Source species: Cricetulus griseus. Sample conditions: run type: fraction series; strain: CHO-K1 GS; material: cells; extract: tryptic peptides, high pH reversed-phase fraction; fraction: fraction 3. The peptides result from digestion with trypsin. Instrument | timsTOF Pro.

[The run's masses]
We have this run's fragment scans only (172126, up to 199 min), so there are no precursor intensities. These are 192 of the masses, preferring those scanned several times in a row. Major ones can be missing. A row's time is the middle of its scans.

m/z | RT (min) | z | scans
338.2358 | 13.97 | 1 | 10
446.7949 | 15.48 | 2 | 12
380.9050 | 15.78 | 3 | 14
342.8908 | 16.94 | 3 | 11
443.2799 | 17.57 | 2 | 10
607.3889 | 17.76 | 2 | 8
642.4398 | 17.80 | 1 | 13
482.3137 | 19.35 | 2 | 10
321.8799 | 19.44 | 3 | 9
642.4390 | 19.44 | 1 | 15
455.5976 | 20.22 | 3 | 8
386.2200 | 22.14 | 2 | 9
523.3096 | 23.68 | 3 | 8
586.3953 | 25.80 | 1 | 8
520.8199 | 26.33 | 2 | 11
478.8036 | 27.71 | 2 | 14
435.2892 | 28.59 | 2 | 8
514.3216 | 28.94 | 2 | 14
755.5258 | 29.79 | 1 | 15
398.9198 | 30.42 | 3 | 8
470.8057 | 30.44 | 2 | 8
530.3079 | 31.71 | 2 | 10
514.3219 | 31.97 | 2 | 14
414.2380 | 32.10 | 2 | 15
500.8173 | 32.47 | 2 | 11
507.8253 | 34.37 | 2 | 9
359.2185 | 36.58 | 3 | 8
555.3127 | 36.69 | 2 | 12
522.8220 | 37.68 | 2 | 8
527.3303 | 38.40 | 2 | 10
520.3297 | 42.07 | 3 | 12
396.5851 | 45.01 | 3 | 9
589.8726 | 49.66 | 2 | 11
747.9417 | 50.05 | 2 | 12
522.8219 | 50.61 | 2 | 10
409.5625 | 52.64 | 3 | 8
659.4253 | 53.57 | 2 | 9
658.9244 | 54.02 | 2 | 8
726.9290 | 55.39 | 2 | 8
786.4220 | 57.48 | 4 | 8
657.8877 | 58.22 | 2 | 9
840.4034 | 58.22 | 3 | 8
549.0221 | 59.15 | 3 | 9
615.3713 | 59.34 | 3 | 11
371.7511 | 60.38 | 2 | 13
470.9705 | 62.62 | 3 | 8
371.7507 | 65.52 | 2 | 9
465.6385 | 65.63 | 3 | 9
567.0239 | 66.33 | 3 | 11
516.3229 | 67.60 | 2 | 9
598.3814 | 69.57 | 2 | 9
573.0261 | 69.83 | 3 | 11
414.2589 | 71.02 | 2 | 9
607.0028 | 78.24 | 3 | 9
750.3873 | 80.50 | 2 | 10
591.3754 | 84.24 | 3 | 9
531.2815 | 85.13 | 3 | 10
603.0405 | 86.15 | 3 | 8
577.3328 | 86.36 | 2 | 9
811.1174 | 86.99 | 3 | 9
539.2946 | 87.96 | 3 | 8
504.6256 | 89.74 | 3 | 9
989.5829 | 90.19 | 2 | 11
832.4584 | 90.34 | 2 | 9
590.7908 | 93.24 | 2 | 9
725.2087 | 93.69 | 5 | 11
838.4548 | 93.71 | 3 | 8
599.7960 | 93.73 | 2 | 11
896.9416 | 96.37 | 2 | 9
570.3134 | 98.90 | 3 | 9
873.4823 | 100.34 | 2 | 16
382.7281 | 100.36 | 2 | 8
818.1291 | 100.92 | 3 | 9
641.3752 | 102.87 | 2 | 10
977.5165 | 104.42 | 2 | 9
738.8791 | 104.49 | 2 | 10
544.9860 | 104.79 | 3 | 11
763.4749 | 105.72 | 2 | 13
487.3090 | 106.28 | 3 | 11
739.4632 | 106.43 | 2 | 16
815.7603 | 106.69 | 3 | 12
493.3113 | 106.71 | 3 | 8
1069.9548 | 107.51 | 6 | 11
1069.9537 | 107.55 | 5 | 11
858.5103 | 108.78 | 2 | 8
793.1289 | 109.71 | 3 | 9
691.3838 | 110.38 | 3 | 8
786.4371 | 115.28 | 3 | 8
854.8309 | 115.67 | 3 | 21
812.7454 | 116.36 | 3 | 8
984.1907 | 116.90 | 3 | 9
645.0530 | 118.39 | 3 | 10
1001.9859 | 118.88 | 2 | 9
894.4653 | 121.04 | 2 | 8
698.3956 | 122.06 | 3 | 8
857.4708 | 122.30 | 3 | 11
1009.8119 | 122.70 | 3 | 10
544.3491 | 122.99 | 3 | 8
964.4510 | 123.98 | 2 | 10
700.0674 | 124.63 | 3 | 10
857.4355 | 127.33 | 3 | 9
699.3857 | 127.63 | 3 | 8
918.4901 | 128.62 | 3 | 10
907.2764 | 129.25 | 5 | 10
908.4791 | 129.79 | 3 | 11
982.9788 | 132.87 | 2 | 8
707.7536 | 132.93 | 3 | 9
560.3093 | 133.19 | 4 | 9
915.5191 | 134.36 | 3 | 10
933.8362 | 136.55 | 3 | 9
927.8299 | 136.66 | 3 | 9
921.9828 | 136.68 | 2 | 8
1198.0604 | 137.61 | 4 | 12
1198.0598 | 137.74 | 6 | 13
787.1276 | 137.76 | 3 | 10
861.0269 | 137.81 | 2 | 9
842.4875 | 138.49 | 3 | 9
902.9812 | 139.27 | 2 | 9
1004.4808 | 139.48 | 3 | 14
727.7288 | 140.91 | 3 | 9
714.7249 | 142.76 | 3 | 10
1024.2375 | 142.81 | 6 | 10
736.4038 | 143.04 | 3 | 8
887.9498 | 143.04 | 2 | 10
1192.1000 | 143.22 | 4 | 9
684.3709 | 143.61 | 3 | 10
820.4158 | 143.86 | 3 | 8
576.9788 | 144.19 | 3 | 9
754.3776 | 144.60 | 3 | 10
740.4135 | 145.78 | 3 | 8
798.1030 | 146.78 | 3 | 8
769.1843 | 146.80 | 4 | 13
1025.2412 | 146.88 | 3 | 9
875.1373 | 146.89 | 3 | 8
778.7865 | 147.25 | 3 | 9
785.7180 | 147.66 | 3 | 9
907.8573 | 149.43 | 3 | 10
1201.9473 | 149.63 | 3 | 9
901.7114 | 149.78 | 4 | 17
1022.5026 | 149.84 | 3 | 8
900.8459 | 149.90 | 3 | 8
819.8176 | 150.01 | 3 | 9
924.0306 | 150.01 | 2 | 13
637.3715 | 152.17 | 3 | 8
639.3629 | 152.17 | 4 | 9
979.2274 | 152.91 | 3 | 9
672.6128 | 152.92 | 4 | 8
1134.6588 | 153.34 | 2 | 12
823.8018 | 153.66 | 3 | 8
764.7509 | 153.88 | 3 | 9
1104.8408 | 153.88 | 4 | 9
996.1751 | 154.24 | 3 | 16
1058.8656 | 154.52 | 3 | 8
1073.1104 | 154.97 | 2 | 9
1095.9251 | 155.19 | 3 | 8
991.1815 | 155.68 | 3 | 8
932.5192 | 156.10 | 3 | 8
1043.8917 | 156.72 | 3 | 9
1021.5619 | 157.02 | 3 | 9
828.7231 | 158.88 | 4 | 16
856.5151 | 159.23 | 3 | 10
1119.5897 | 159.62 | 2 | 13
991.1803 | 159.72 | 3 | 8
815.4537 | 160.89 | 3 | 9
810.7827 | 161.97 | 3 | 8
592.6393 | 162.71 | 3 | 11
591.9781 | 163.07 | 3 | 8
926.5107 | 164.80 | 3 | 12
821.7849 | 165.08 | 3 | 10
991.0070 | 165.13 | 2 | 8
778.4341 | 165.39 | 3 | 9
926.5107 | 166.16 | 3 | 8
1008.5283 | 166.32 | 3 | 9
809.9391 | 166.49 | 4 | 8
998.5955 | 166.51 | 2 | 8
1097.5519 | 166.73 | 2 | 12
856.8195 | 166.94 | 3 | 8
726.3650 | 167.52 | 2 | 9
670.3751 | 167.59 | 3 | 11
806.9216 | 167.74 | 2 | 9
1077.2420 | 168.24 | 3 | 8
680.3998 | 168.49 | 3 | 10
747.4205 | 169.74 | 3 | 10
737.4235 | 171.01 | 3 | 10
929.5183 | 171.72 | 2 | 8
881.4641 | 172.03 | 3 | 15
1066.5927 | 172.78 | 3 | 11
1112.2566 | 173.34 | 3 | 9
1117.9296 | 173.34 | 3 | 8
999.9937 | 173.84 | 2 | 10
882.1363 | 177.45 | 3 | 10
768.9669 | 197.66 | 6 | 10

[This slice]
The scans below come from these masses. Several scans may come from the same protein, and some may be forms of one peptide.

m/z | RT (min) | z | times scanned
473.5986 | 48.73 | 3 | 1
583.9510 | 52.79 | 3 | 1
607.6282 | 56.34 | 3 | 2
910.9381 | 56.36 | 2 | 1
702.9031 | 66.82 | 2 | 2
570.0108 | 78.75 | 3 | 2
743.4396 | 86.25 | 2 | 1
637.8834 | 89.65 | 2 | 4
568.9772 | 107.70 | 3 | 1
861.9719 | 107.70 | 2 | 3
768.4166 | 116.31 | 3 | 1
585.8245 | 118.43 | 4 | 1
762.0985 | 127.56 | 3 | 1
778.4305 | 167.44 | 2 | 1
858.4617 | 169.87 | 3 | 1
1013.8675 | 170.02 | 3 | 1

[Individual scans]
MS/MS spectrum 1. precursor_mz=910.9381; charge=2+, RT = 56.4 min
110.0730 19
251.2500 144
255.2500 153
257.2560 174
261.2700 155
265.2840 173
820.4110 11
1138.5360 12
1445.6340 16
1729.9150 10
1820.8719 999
Peak labels:
| m/z | ion |
|---|---|
| 1138.5360 | y6 |
| 1445.6340 | y8 +C(cam)F |
| 820.4110 | b4 |
| 1820.8719 | precursor |
| 110.0730 | imm H |
Top candidate: (tmtpro)-AC(cam)FHC(cam)ETC(cam)K(tmtpro) [90%]
From: LIM and SH3 domain protein 1 (Lasp1, A0A3L7HCL7)

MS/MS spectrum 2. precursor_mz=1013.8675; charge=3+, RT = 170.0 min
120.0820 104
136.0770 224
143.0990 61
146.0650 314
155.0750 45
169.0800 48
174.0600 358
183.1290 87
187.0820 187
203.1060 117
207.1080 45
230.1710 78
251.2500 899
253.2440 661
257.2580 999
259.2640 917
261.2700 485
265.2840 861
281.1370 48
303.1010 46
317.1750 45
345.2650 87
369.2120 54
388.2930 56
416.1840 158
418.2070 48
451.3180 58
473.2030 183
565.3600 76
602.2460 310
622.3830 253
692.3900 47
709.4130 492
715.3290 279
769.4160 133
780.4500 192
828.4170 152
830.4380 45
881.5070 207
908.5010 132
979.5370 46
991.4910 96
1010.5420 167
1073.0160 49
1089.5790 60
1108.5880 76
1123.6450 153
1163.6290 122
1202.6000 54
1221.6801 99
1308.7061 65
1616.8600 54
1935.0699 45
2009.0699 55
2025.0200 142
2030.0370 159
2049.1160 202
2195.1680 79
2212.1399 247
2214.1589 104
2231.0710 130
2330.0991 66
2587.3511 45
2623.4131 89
Peak labels:
| m/z | ion |
|---|---|
| 451.3180 | y1 +K(tmtpro) |
| 565.3600 | y2 +N |
| 622.3830 | y3 +G |
| 709.4130 | y4 +S |
| 780.4500 | y5 +A |
| 881.5070 | y6 +T |
| 1010.5420 | y7 +E |
| 1123.6450 | y8 +I |
| 1935.0699 | y12 |
| 2049.1160 | y13 +N |
| 2212.1399 | y14 +Y |
| 174.0600 | b1 +(ac)-M |
| 303.1010 | b2 +E |
| 416.1840 | b3 +L |
| 473.2030 | b4 +G |
| 602.2460 | b5 +E |
| 715.3290 | b6 +L |
| 828.4170 | b7 +L |
| 991.4910 | b8 +Y |
| 769.4160 | b10 2+ +NK(tmtpro) |
| 2030.0370 | b14 |
| 692.3900 | y4-NH3 |
| 2195.1680 | y14-NH3 |
| 146.0650 | a1 |
| 136.0770 | imm Y |
Top candidate: (ac)-MELGELLYNK(tmtpro)SEYIETASGNK(tmtpro) [99%]
From: Dynactin subunit 5 (LOC100773966, A0A3L7HX22)

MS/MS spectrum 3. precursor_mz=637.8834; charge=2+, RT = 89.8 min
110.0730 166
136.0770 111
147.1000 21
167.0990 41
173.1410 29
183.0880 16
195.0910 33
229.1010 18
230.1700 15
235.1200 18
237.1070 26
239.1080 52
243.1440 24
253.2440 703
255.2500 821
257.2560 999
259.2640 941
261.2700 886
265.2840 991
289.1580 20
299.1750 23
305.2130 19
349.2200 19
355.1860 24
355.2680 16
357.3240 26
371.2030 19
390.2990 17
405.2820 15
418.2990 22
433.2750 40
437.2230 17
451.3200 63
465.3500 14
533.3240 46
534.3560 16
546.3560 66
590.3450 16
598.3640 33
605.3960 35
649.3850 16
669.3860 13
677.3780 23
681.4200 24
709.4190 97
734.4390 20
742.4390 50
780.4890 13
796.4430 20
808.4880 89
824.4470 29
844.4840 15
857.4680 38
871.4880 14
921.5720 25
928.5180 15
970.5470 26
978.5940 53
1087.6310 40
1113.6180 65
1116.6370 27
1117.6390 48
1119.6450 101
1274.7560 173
Peak labels: -
Top candidate: not identified

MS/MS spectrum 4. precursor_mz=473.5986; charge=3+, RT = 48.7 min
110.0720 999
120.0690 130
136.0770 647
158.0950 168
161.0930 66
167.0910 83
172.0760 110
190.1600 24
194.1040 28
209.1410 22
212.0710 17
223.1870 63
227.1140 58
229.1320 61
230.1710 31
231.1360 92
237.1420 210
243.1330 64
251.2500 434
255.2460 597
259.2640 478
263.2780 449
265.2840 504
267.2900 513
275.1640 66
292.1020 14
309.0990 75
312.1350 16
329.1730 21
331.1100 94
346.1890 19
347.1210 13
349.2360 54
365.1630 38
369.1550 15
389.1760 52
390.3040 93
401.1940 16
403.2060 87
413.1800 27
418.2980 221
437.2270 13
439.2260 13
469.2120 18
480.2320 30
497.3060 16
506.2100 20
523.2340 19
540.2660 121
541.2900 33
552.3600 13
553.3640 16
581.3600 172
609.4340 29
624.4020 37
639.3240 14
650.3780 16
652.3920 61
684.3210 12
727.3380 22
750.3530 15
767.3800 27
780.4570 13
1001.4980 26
Peak labels:
| m/z | ion |
|---|---|
| 346.1890 | y3 +NGR |
| 403.2060 | y4 +G |
| 540.2660 | y5 +H |
| 639.3240 | y6 +V |
| 767.3800 | y7 +Q |
| 1001.4980 | y9 +YA |
| 418.2980 | b1 +(tmtpro)-L |
| 581.3600 | b2 +Y |
| 652.3920 | b3 +A |
| 780.4570 | b4 +Q |
| 158.0950 | y1-NH3 |
| 523.2340 | y5-NH3 |
| 750.3530 | y7-NH3 |
| 390.3040 | a1 |
| 553.3640 | a2 |
| 624.4020 | a3 |
| 110.0720 | imm H |
| 136.0770 | imm Y |
Top candidate: (tmtpro)-LYAQVHGNGR [99%]
From: Tetratricopeptide repeat protein 27 (Ttc27, A0A9J7GCC2)

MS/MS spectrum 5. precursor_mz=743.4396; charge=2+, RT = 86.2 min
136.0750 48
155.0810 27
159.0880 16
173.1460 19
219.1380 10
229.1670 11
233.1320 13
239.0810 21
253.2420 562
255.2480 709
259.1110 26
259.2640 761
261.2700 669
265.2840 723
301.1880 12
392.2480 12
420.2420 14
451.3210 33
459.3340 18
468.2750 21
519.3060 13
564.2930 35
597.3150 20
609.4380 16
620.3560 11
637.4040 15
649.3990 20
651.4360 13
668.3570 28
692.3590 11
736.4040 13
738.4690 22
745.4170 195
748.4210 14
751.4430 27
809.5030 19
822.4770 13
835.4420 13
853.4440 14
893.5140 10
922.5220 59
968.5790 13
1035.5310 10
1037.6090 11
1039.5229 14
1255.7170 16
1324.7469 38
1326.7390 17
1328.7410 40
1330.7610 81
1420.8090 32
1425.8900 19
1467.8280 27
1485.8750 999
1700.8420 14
Peak labels:
| m/z | ion |
|---|---|
| 451.3210 | y1 +K(tmtpro) |
| 651.4360 | y3 +SL |
| 738.4690 | y4 +S |
| 809.5030 | y5 +A |
| 1037.6090 | y7 +DI |
| 519.3060 | y7 2+ |
| 392.2480 | b1 +(tmtpro)-S |
| 564.2930 | b3 +GD |
| 748.4210 | b5 +IA |
| 835.4420 | b6 +S |
| 1485.8750 | precursor |
Top candidate: (tmtpro)-SGDIASSLK(tmtpro) [90%]
From: Tetratricopeptide repeat protein 27 (Ttc27, A0A9J7GCC2)

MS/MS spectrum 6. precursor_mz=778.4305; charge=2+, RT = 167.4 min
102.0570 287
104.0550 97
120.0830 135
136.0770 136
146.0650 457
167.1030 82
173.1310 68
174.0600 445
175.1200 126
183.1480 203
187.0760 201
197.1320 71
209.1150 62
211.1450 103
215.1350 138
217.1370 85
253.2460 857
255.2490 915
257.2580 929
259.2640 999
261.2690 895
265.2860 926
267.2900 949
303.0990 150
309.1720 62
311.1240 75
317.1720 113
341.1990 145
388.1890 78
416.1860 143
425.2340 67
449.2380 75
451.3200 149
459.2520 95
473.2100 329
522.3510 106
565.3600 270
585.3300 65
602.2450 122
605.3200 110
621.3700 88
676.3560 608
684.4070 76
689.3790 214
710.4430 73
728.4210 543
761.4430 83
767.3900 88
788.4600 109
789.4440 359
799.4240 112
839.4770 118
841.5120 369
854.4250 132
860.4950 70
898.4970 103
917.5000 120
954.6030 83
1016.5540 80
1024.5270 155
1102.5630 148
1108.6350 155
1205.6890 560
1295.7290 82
Relative to scan 2, the neutral mass is about 1483.73 Da lighter. The peaks in common include scan 2's b1, b2, b3, b4, b5, y1 and y2. Moved by the same mass: that scan's y14 to 728.4210 (y3 here).
Peak labels:
| m/z | ion |
|---|---|
| 451.3200 | y1 +K(tmtpro) |
| 565.3600 | y2 +N |
| 728.4210 | y3 +Y |
| 841.5120 | y4 +L |
| 954.6030 | y5 +L |
| 174.0600 | b1 +(ac)-M |
| 303.0990 | b2 +E |
| 416.1860 | b3 +L |
| 473.2100 | b4 +G |
| 602.2450 | b5 +E |
| 146.0650 | a1 |
| 388.1890 | a3 |
| 104.0550 | imm M |
| 136.0770 | imm Y |
Top candidate: (ac)-MELGELLYNK(tmtpro) [90%]
From: Dynactin subunit 5 (LOC100773966, A0A3L7HX22)

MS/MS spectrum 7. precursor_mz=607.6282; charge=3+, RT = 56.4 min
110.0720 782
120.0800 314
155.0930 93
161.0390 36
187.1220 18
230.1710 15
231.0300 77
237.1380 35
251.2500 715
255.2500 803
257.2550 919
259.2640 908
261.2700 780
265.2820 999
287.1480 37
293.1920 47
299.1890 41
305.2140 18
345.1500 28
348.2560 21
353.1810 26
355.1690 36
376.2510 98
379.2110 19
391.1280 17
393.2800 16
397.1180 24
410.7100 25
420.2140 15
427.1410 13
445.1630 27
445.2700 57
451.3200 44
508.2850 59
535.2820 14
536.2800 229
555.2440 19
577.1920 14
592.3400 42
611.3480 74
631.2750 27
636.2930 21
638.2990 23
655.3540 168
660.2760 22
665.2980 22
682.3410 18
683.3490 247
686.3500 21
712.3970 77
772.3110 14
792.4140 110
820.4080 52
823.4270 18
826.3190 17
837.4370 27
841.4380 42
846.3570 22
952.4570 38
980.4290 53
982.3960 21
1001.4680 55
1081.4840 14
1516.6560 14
Peak labels:
| m/z | ion |
|---|---|
| 451.3200 | y1 +K(tmtpro) |
| 611.3480 | y2 +C(cam) |
| 712.3970 | y3 +T |
| 841.4380 | y4 +E |
| 1001.4680 | y5 +C(cam) |
| 376.2510 | b1 +(tmtpro)-A |
| 536.2800 | b2 +C(cam) |
| 683.3490 | b3 +F |
| 820.4080 | b4 +H |
| 410.7100 | b4 2+ |
| 980.4290 | b5 +C(cam) |
| 555.2440 | b6 2+ +E |
| 823.4270 | y4-H2O |
| 348.2560 | a1 |
| 508.2850 | a2 |
| 655.3540 | a3 |
| 792.4140 | a4 |
| 391.1280 | int(C(cam)ET) |
| 427.1410 | int(HC(cam)E) |
| 445.1630 | int(C(cam)FH) |
| 110.0720 | imm H |
| 120.0800 | imm F |
| 305.2140 | whole tag |
Top candidate: (tmtpro)-AC(cam)FHC(cam)ETC(cam)K(tmtpro) [99%]
From: LIM and SH3 domain protein 1 (Lasp1, A0A3L7HCL7)

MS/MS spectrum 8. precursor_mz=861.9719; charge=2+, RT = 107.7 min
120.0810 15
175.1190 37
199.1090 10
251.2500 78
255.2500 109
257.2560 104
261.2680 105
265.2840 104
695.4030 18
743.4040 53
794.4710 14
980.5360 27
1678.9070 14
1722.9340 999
Peak labels:
| m/z | ion |
|---|---|
| 175.1190 | y1 +R |
| 743.4040 | y6 |
| 695.4030 | b4 |
| 794.4710 | b5 +V |
| 980.5360 | b7 +AD |
| 1722.9340 | precursor |
| 120.0810 | imm F |
Top candidate: (tmtpro)-GFSVVADTPELQR [90%]
From: LIM and SH3 domain protein 1 (Lasp1, A0A3L7HCL7)

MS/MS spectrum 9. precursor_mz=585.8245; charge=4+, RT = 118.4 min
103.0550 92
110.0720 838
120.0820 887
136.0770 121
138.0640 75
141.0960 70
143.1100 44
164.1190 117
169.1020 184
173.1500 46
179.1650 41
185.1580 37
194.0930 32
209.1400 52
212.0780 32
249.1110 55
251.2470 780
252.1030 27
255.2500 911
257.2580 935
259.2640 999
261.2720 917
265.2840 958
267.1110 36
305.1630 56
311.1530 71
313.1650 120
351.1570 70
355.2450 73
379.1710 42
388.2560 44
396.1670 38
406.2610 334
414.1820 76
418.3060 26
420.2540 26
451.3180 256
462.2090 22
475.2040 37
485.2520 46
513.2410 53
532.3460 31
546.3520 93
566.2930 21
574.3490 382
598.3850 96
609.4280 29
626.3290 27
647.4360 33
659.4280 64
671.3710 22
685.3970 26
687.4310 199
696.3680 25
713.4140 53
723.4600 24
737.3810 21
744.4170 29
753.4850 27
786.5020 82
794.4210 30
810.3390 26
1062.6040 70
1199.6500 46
Peak labels:
| m/z | ion |
|---|---|
| 451.3180 | y1 +K(tmtpro) |
| 598.3850 | y2 +F |
| 713.4140 | y3 +D |
| 406.2610 | b1 +(tmtpro)-T |
| 574.3490 | b3 +PA |
| 687.4310 | b4 +L |
| 786.5020 | b5 +V |
| 1062.6040 | b7 +FE |
| 546.3520 | a3 |
| 513.2410 | int(VFEH) |
| 110.0720 | imm H |
| 120.0820 | imm F |
Top candidate: (tmtpro)-TPALVFEHVNNTDFK(tmtpro) [99%]
From: Casein kinase II subunit alpha (Csnk2a1, A0A9J7H3L8)

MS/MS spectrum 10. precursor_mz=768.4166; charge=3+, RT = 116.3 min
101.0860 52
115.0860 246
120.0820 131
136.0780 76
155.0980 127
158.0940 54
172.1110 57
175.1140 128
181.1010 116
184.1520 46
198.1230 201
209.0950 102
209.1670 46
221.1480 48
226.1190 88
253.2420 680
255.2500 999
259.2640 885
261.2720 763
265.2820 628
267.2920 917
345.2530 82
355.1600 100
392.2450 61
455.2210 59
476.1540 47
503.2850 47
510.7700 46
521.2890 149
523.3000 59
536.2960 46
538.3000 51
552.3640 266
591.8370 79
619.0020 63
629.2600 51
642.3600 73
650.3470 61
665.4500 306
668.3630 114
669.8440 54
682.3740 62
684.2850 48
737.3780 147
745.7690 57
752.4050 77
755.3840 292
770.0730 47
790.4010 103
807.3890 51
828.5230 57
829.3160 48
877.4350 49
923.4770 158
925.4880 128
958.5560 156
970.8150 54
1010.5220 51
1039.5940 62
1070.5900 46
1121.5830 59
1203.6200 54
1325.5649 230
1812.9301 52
Peak labels:
| m/z | ion |
|---|---|
| 552.3640 | y2 +TK(tmtpro) |
| 665.4500 | y3 +L |
| 828.5230 | y4 +Y |
| 591.8370 | y7 2+ +PQE |
| 642.3600 | y8 2+ +T |
| 392.2450 | b1 +(tmtpro)-S |
| 521.2890 | b2 +E |
| 668.3630 | b3 +F |
| 755.3840 | b4 +S |
| 923.4770 | b6 +PA |
| 1121.5830 | b8 +PT |
| 682.3740 | y9-NH3 2+ |
| 503.2850 | b2-H2O |
| 650.3470 | b3-H2O |
| 737.3780 | b4-H2O |
| 355.1600 | int(PQE) |
| 120.0820 | imm F |
| 136.0780 | imm Y |
Top candidate: (tmtpro)-SEFSPAPTPQEYLTK(tmtpro) [99%]
From: Tetratricopeptide repeat protein 27 (Ttc27, A0A9J7GCC2)

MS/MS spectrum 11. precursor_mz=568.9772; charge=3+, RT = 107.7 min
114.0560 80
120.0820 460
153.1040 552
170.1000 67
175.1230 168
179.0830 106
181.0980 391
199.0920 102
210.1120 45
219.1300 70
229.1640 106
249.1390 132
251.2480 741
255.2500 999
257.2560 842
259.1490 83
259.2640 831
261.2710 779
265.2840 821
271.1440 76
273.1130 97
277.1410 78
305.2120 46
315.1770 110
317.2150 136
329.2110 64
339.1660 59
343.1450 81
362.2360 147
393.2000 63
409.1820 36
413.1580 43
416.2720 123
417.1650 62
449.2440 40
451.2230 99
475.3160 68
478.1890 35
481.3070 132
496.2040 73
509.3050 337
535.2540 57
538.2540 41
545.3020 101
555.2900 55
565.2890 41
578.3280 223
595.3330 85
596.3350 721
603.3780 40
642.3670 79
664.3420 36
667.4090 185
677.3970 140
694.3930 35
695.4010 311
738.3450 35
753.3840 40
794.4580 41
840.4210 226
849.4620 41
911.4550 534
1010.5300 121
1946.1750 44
Peak labels:
| m/z | ion |
|---|---|
| 545.3020 | y4 |
| 642.3670 | y5 +P |
| 840.4210 | y7 +DT(-h2o) |
| 911.4550 | y8 +A |
| 1010.5300 | y9 +V |
| 362.2360 | b1 +(tmtpro)-G |
| 509.3050 | b2 +F |
| 596.3350 | b3 +S |
| 695.4010 | b4 +V |
| 794.4580 | b5 +V |
| 578.3280 | b3-H2O |
| 677.3970 | b4-H2O |
| 481.3070 | a2 |
| 667.4090 | a4 |
| 120.0820 | imm F |
| 305.2120 | whole tag |
Top candidate: (tmtpro)-GFSVVADT(-h2o)PELQR [60%]; else (tmtpro)-GFSVVAD(-h2o)TPELQR [30%]
The doubt is over which residue is modified.
From: LIM and SH3 domain protein 1 (Lasp1, A0A3L7HCL7)

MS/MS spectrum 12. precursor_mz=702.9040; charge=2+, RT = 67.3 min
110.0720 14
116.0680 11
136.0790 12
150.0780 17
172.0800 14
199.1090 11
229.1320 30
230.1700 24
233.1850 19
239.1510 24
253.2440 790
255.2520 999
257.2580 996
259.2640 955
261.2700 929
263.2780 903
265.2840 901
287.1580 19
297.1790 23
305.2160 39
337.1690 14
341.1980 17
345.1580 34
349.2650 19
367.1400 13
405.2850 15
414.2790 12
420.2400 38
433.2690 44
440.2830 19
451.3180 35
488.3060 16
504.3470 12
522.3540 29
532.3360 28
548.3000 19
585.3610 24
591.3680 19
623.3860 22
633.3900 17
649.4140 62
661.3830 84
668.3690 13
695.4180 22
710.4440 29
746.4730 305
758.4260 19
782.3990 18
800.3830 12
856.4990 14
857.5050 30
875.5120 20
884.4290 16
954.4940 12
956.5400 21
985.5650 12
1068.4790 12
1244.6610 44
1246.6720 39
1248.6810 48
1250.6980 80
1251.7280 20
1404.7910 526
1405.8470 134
Peak labels:
| m/z | ion |
|---|---|
| 451.3180 | y1 +K(tmtpro) |
| 522.3540 | y2 +A |
| 710.4440 | y4 +ST |
| 857.5050 | y5 +F |
| 985.5650 | y6 +Q |
| 420.2400 | b1 +(tmtpro)-D |
| 548.3000 | b2 +Q |
| 782.3990 | b4 +FS |
| 954.4940 | b6 +TA |
| 504.3470 | y2-H2O |
| 1404.7910 | precursor |
| 305.2160 | whole tag |
Top candidate: (tmtpro)-DQFSTAK(tmtpro) [90%]
From: Tetratricopeptide repeat protein 27 (Ttc27, A0A9J7GCC2)

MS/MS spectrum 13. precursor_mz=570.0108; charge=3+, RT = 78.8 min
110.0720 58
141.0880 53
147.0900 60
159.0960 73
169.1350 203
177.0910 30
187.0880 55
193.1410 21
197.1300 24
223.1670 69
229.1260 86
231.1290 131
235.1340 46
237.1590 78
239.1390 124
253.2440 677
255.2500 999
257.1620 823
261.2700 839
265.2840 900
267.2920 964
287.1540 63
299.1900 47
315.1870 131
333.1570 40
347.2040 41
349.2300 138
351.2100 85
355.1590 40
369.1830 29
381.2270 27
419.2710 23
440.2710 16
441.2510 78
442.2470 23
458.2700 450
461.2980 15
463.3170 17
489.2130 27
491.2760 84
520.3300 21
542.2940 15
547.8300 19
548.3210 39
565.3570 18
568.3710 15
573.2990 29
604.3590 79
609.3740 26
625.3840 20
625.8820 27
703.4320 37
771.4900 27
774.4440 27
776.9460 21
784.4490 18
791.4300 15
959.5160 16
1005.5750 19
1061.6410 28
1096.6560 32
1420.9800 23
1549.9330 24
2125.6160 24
Peak labels:
| m/z | ion |
|---|---|
| 458.2700 | y4 |
| 573.2990 | y5 +D |
| 287.1540 | y5 2+ |
| 609.3740 | y8 2+ +IVK(tmtpro) |
| 491.2760 | b2 +(tmtpro)-AD |
| 604.3590 | b3 +I |
| 703.4320 | b4 +V |
| 568.3710 | b5 2+ +K(tmtpro) |
| 625.8820 | b6 2+ +D |
| 441.2510 | y4-NH3 |
Top candidate: (tmtpro)-ADIVK(tmtpro)DPVSR [50%]
From: Casein kinase II subunit alpha (Csnk2a1, A0A9J7H3L8), if the peptide is right

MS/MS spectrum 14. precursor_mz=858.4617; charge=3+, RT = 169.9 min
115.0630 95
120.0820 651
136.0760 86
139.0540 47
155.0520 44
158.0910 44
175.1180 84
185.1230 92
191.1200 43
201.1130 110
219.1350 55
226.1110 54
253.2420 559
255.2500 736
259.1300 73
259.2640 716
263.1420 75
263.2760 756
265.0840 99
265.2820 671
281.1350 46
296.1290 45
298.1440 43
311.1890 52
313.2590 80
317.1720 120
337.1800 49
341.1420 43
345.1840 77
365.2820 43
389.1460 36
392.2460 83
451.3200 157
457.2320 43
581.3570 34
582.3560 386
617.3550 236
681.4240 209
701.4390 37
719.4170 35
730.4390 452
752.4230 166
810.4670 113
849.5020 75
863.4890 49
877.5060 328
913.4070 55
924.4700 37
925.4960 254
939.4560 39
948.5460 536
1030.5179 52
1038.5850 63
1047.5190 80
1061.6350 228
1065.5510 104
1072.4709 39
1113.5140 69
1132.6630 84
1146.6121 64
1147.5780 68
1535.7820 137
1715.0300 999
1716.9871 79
Peak labels:
| m/z | ion |
|---|---|
| 451.3200 | y1 +K(tmtpro) |
| 582.3560 | y2 +M |
| 681.4240 | y3 +V |
| 810.4670 | y4 +E |
| 925.4960 | y5 +D |
| 1038.5850 | y6 +I |
| 392.2460 | b1 +(tmtpro)-S |
| 617.3550 | b3 +PQ |
| 730.4390 | b4 +L |
| 877.5060 | b5 +F |
| 948.5460 | b6 +A |
| 1061.6350 | b7 +L |
| 1132.6630 | b8 +A |
| 1535.7820 | b11 +ENC(cam) |
| 389.1460 | int(C(cam)ID) |
| 120.0820 | imm F |
Top candidate: (tmtpro)-SPQLFALAENC(cam)IDEVMK(tmtpro) [99%]
From: Tetratricopeptide repeat protein 27 (Ttc27, A0A9J7GCC2)

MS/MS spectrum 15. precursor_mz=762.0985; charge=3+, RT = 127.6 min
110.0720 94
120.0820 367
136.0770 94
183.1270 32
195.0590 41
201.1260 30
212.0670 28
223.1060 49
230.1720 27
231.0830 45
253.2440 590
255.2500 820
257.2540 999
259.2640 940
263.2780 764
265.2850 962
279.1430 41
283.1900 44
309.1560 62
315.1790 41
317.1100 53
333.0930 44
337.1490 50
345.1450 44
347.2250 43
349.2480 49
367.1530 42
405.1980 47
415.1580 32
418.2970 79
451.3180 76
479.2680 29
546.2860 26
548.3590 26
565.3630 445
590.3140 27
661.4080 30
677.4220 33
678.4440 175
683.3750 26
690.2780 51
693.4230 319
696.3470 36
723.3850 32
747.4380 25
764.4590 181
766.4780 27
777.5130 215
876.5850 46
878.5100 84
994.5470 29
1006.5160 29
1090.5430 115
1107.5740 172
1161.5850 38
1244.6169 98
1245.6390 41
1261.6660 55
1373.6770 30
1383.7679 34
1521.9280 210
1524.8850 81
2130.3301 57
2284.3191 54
Peak labels:
| m/z | ion |
|---|---|
| 451.3180 | y1 +K(tmtpro) |
| 678.4440 | y3 +LN |
| 777.5130 | y4 +V |
| 876.5850 | y5 +V |
| 418.2970 | b1 +(tmtpro)-I |
| 565.3630 | b2 +F |
| 693.4230 | b3 +Q |
| 764.4590 | b4 +A |
| 878.5100 | b5 +N |
| 1107.5740 | b7 +ND |
| 747.4380 | b4-NH3 |
| 1090.5430 | b7-NH3 |
| 1161.5850 | b8-NH3 |
| 415.1580 | int(ANND) |
| 120.0820 | imm F |
Top candidate: (tmtpro)-IFQANNDATEVVLNK(tmtpro) [99%]
From: Neuropilin (Nrp2, A0A8C2LGC6)

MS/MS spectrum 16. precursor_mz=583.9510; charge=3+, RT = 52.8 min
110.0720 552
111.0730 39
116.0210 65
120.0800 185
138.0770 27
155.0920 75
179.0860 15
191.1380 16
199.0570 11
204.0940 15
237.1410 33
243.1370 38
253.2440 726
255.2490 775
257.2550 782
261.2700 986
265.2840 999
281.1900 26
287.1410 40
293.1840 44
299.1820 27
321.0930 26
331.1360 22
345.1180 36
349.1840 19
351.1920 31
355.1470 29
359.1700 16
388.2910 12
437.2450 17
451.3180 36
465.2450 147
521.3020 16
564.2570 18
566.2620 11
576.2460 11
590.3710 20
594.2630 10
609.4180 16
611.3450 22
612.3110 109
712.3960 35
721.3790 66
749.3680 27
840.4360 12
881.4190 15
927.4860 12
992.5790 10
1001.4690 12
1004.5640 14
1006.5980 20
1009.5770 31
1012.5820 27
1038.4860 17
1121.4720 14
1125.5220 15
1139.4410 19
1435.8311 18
Compared with scan 7, the neutral mass is about 71.03 Da lighter. The peaks in common include that scan's y1, y2, y3 and y5. Shifted by that mass: scan 7's b2 to 465.2450 (b1 here), b3 to 612.3110 (b2 here), b4 to 749.3680 (b3 here).
Peak labels:
| m/z | ion |
|---|---|
| 451.3180 | y1 +K(tmtpro) |
| 611.3450 | y2 +C(cam) |
| 712.3960 | y3 +T |
| 1001.4690 | y5 +C(cam)E |
| 465.2450 | b1 +(tmtpro)-C(cam) |
| 612.3110 | b2 +F |
| 749.3680 | b3 +H |
| 1121.4720 | b6-H2O |
| 437.2450 | a1 |
| 721.3790 | a3 |
| 110.0720 | imm H |
| 120.0800 | imm F |
Top candidate: (tmtpro)-C(cam)FHC(cam)ETC(cam)K(tmtpro) [80%]
From: LIM and SH3 domain protein 1 (Lasp1, A0A3L7HCL7), if the peptide is right

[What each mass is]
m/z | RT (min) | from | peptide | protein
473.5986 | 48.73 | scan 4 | (tmtpro)-LYAQVHGNGR | Ttc27
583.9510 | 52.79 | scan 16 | (tmtpro)-C(cam)FHC(cam)ETC(cam)K(tmtpro) (uncertain) | Lasp1, if the peptide is right
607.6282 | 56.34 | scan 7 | (tmtpro)-AC(cam)FHC(cam)ETC(cam)K(tmtpro) | Lasp1
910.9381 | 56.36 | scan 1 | (tmtpro)-AC(cam)FHC(cam)ETC(cam)K(tmtpro) | Lasp1
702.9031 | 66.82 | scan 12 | (tmtpro)-DQFSTAK(tmtpro) | Ttc27
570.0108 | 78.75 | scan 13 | (tmtpro)-ADIVK(tmtpro)DPVSR (uncertain) | Csnk2a1, if the peptide is right
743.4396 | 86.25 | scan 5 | (tmtpro)-SGDIASSLK(tmtpro) | Ttc27
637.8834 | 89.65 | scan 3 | not assigned | -
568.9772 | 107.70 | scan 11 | (tmtpro)-GFSVVADT(-h2o)PELQR (site uncertain) | Lasp1
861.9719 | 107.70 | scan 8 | (tmtpro)-GFSVVADTPELQR | Lasp1
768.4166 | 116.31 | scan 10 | (tmtpro)-SEFSPAPTPQEYLTK(tmtpro) | Ttc27
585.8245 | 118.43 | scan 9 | (tmtpro)-TPALVFEHVNNTDFK(tmtpro) | Csnk2a1
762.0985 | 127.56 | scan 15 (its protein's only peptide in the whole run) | (tmtpro)-IFQANNDATEVVLNK(tmtpro) | Nrp2 (rests on one peptide)
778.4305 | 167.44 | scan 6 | (ac)-MELGELLYNK(tmtpro) | Dynactin subunit 5 (A0A3L7HX22)
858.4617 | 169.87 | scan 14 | (tmtpro)-SPQLFALAENC(cam)IDEVMK(tmtpro) | Ttc27
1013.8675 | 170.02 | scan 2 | (ac)-MELGELLYNK(tmtpro)SEYIETASGNK(tmtpro) | Dynactin subunit 5 (A0A3L7HX22)

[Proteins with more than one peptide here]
- Scans 1, 7, 8 and 11: 2 peptides of LIM and SH3 domain protein 1 (Lasp1, A0A3L7HCL7). These scans cover residues 28-36 and 97-109 of its 263 residues. Scan 16 may belong here too.
- Scans 2 and 6: 2 peptides of Dynactin subunit 5 (LOC100773966, A0A3L7HX22). These scans cover residues 1-21 of its 182 residues.
- Scans 4, 5, 10, 12 and 14: 5 peptides of Tetratricopeptide repeat protein 27 (Ttc27, A0A9J7GCC2). These scans cover residues 204-220, 256-262, 303-317, 687-695 and 718-727 of its 847 residues.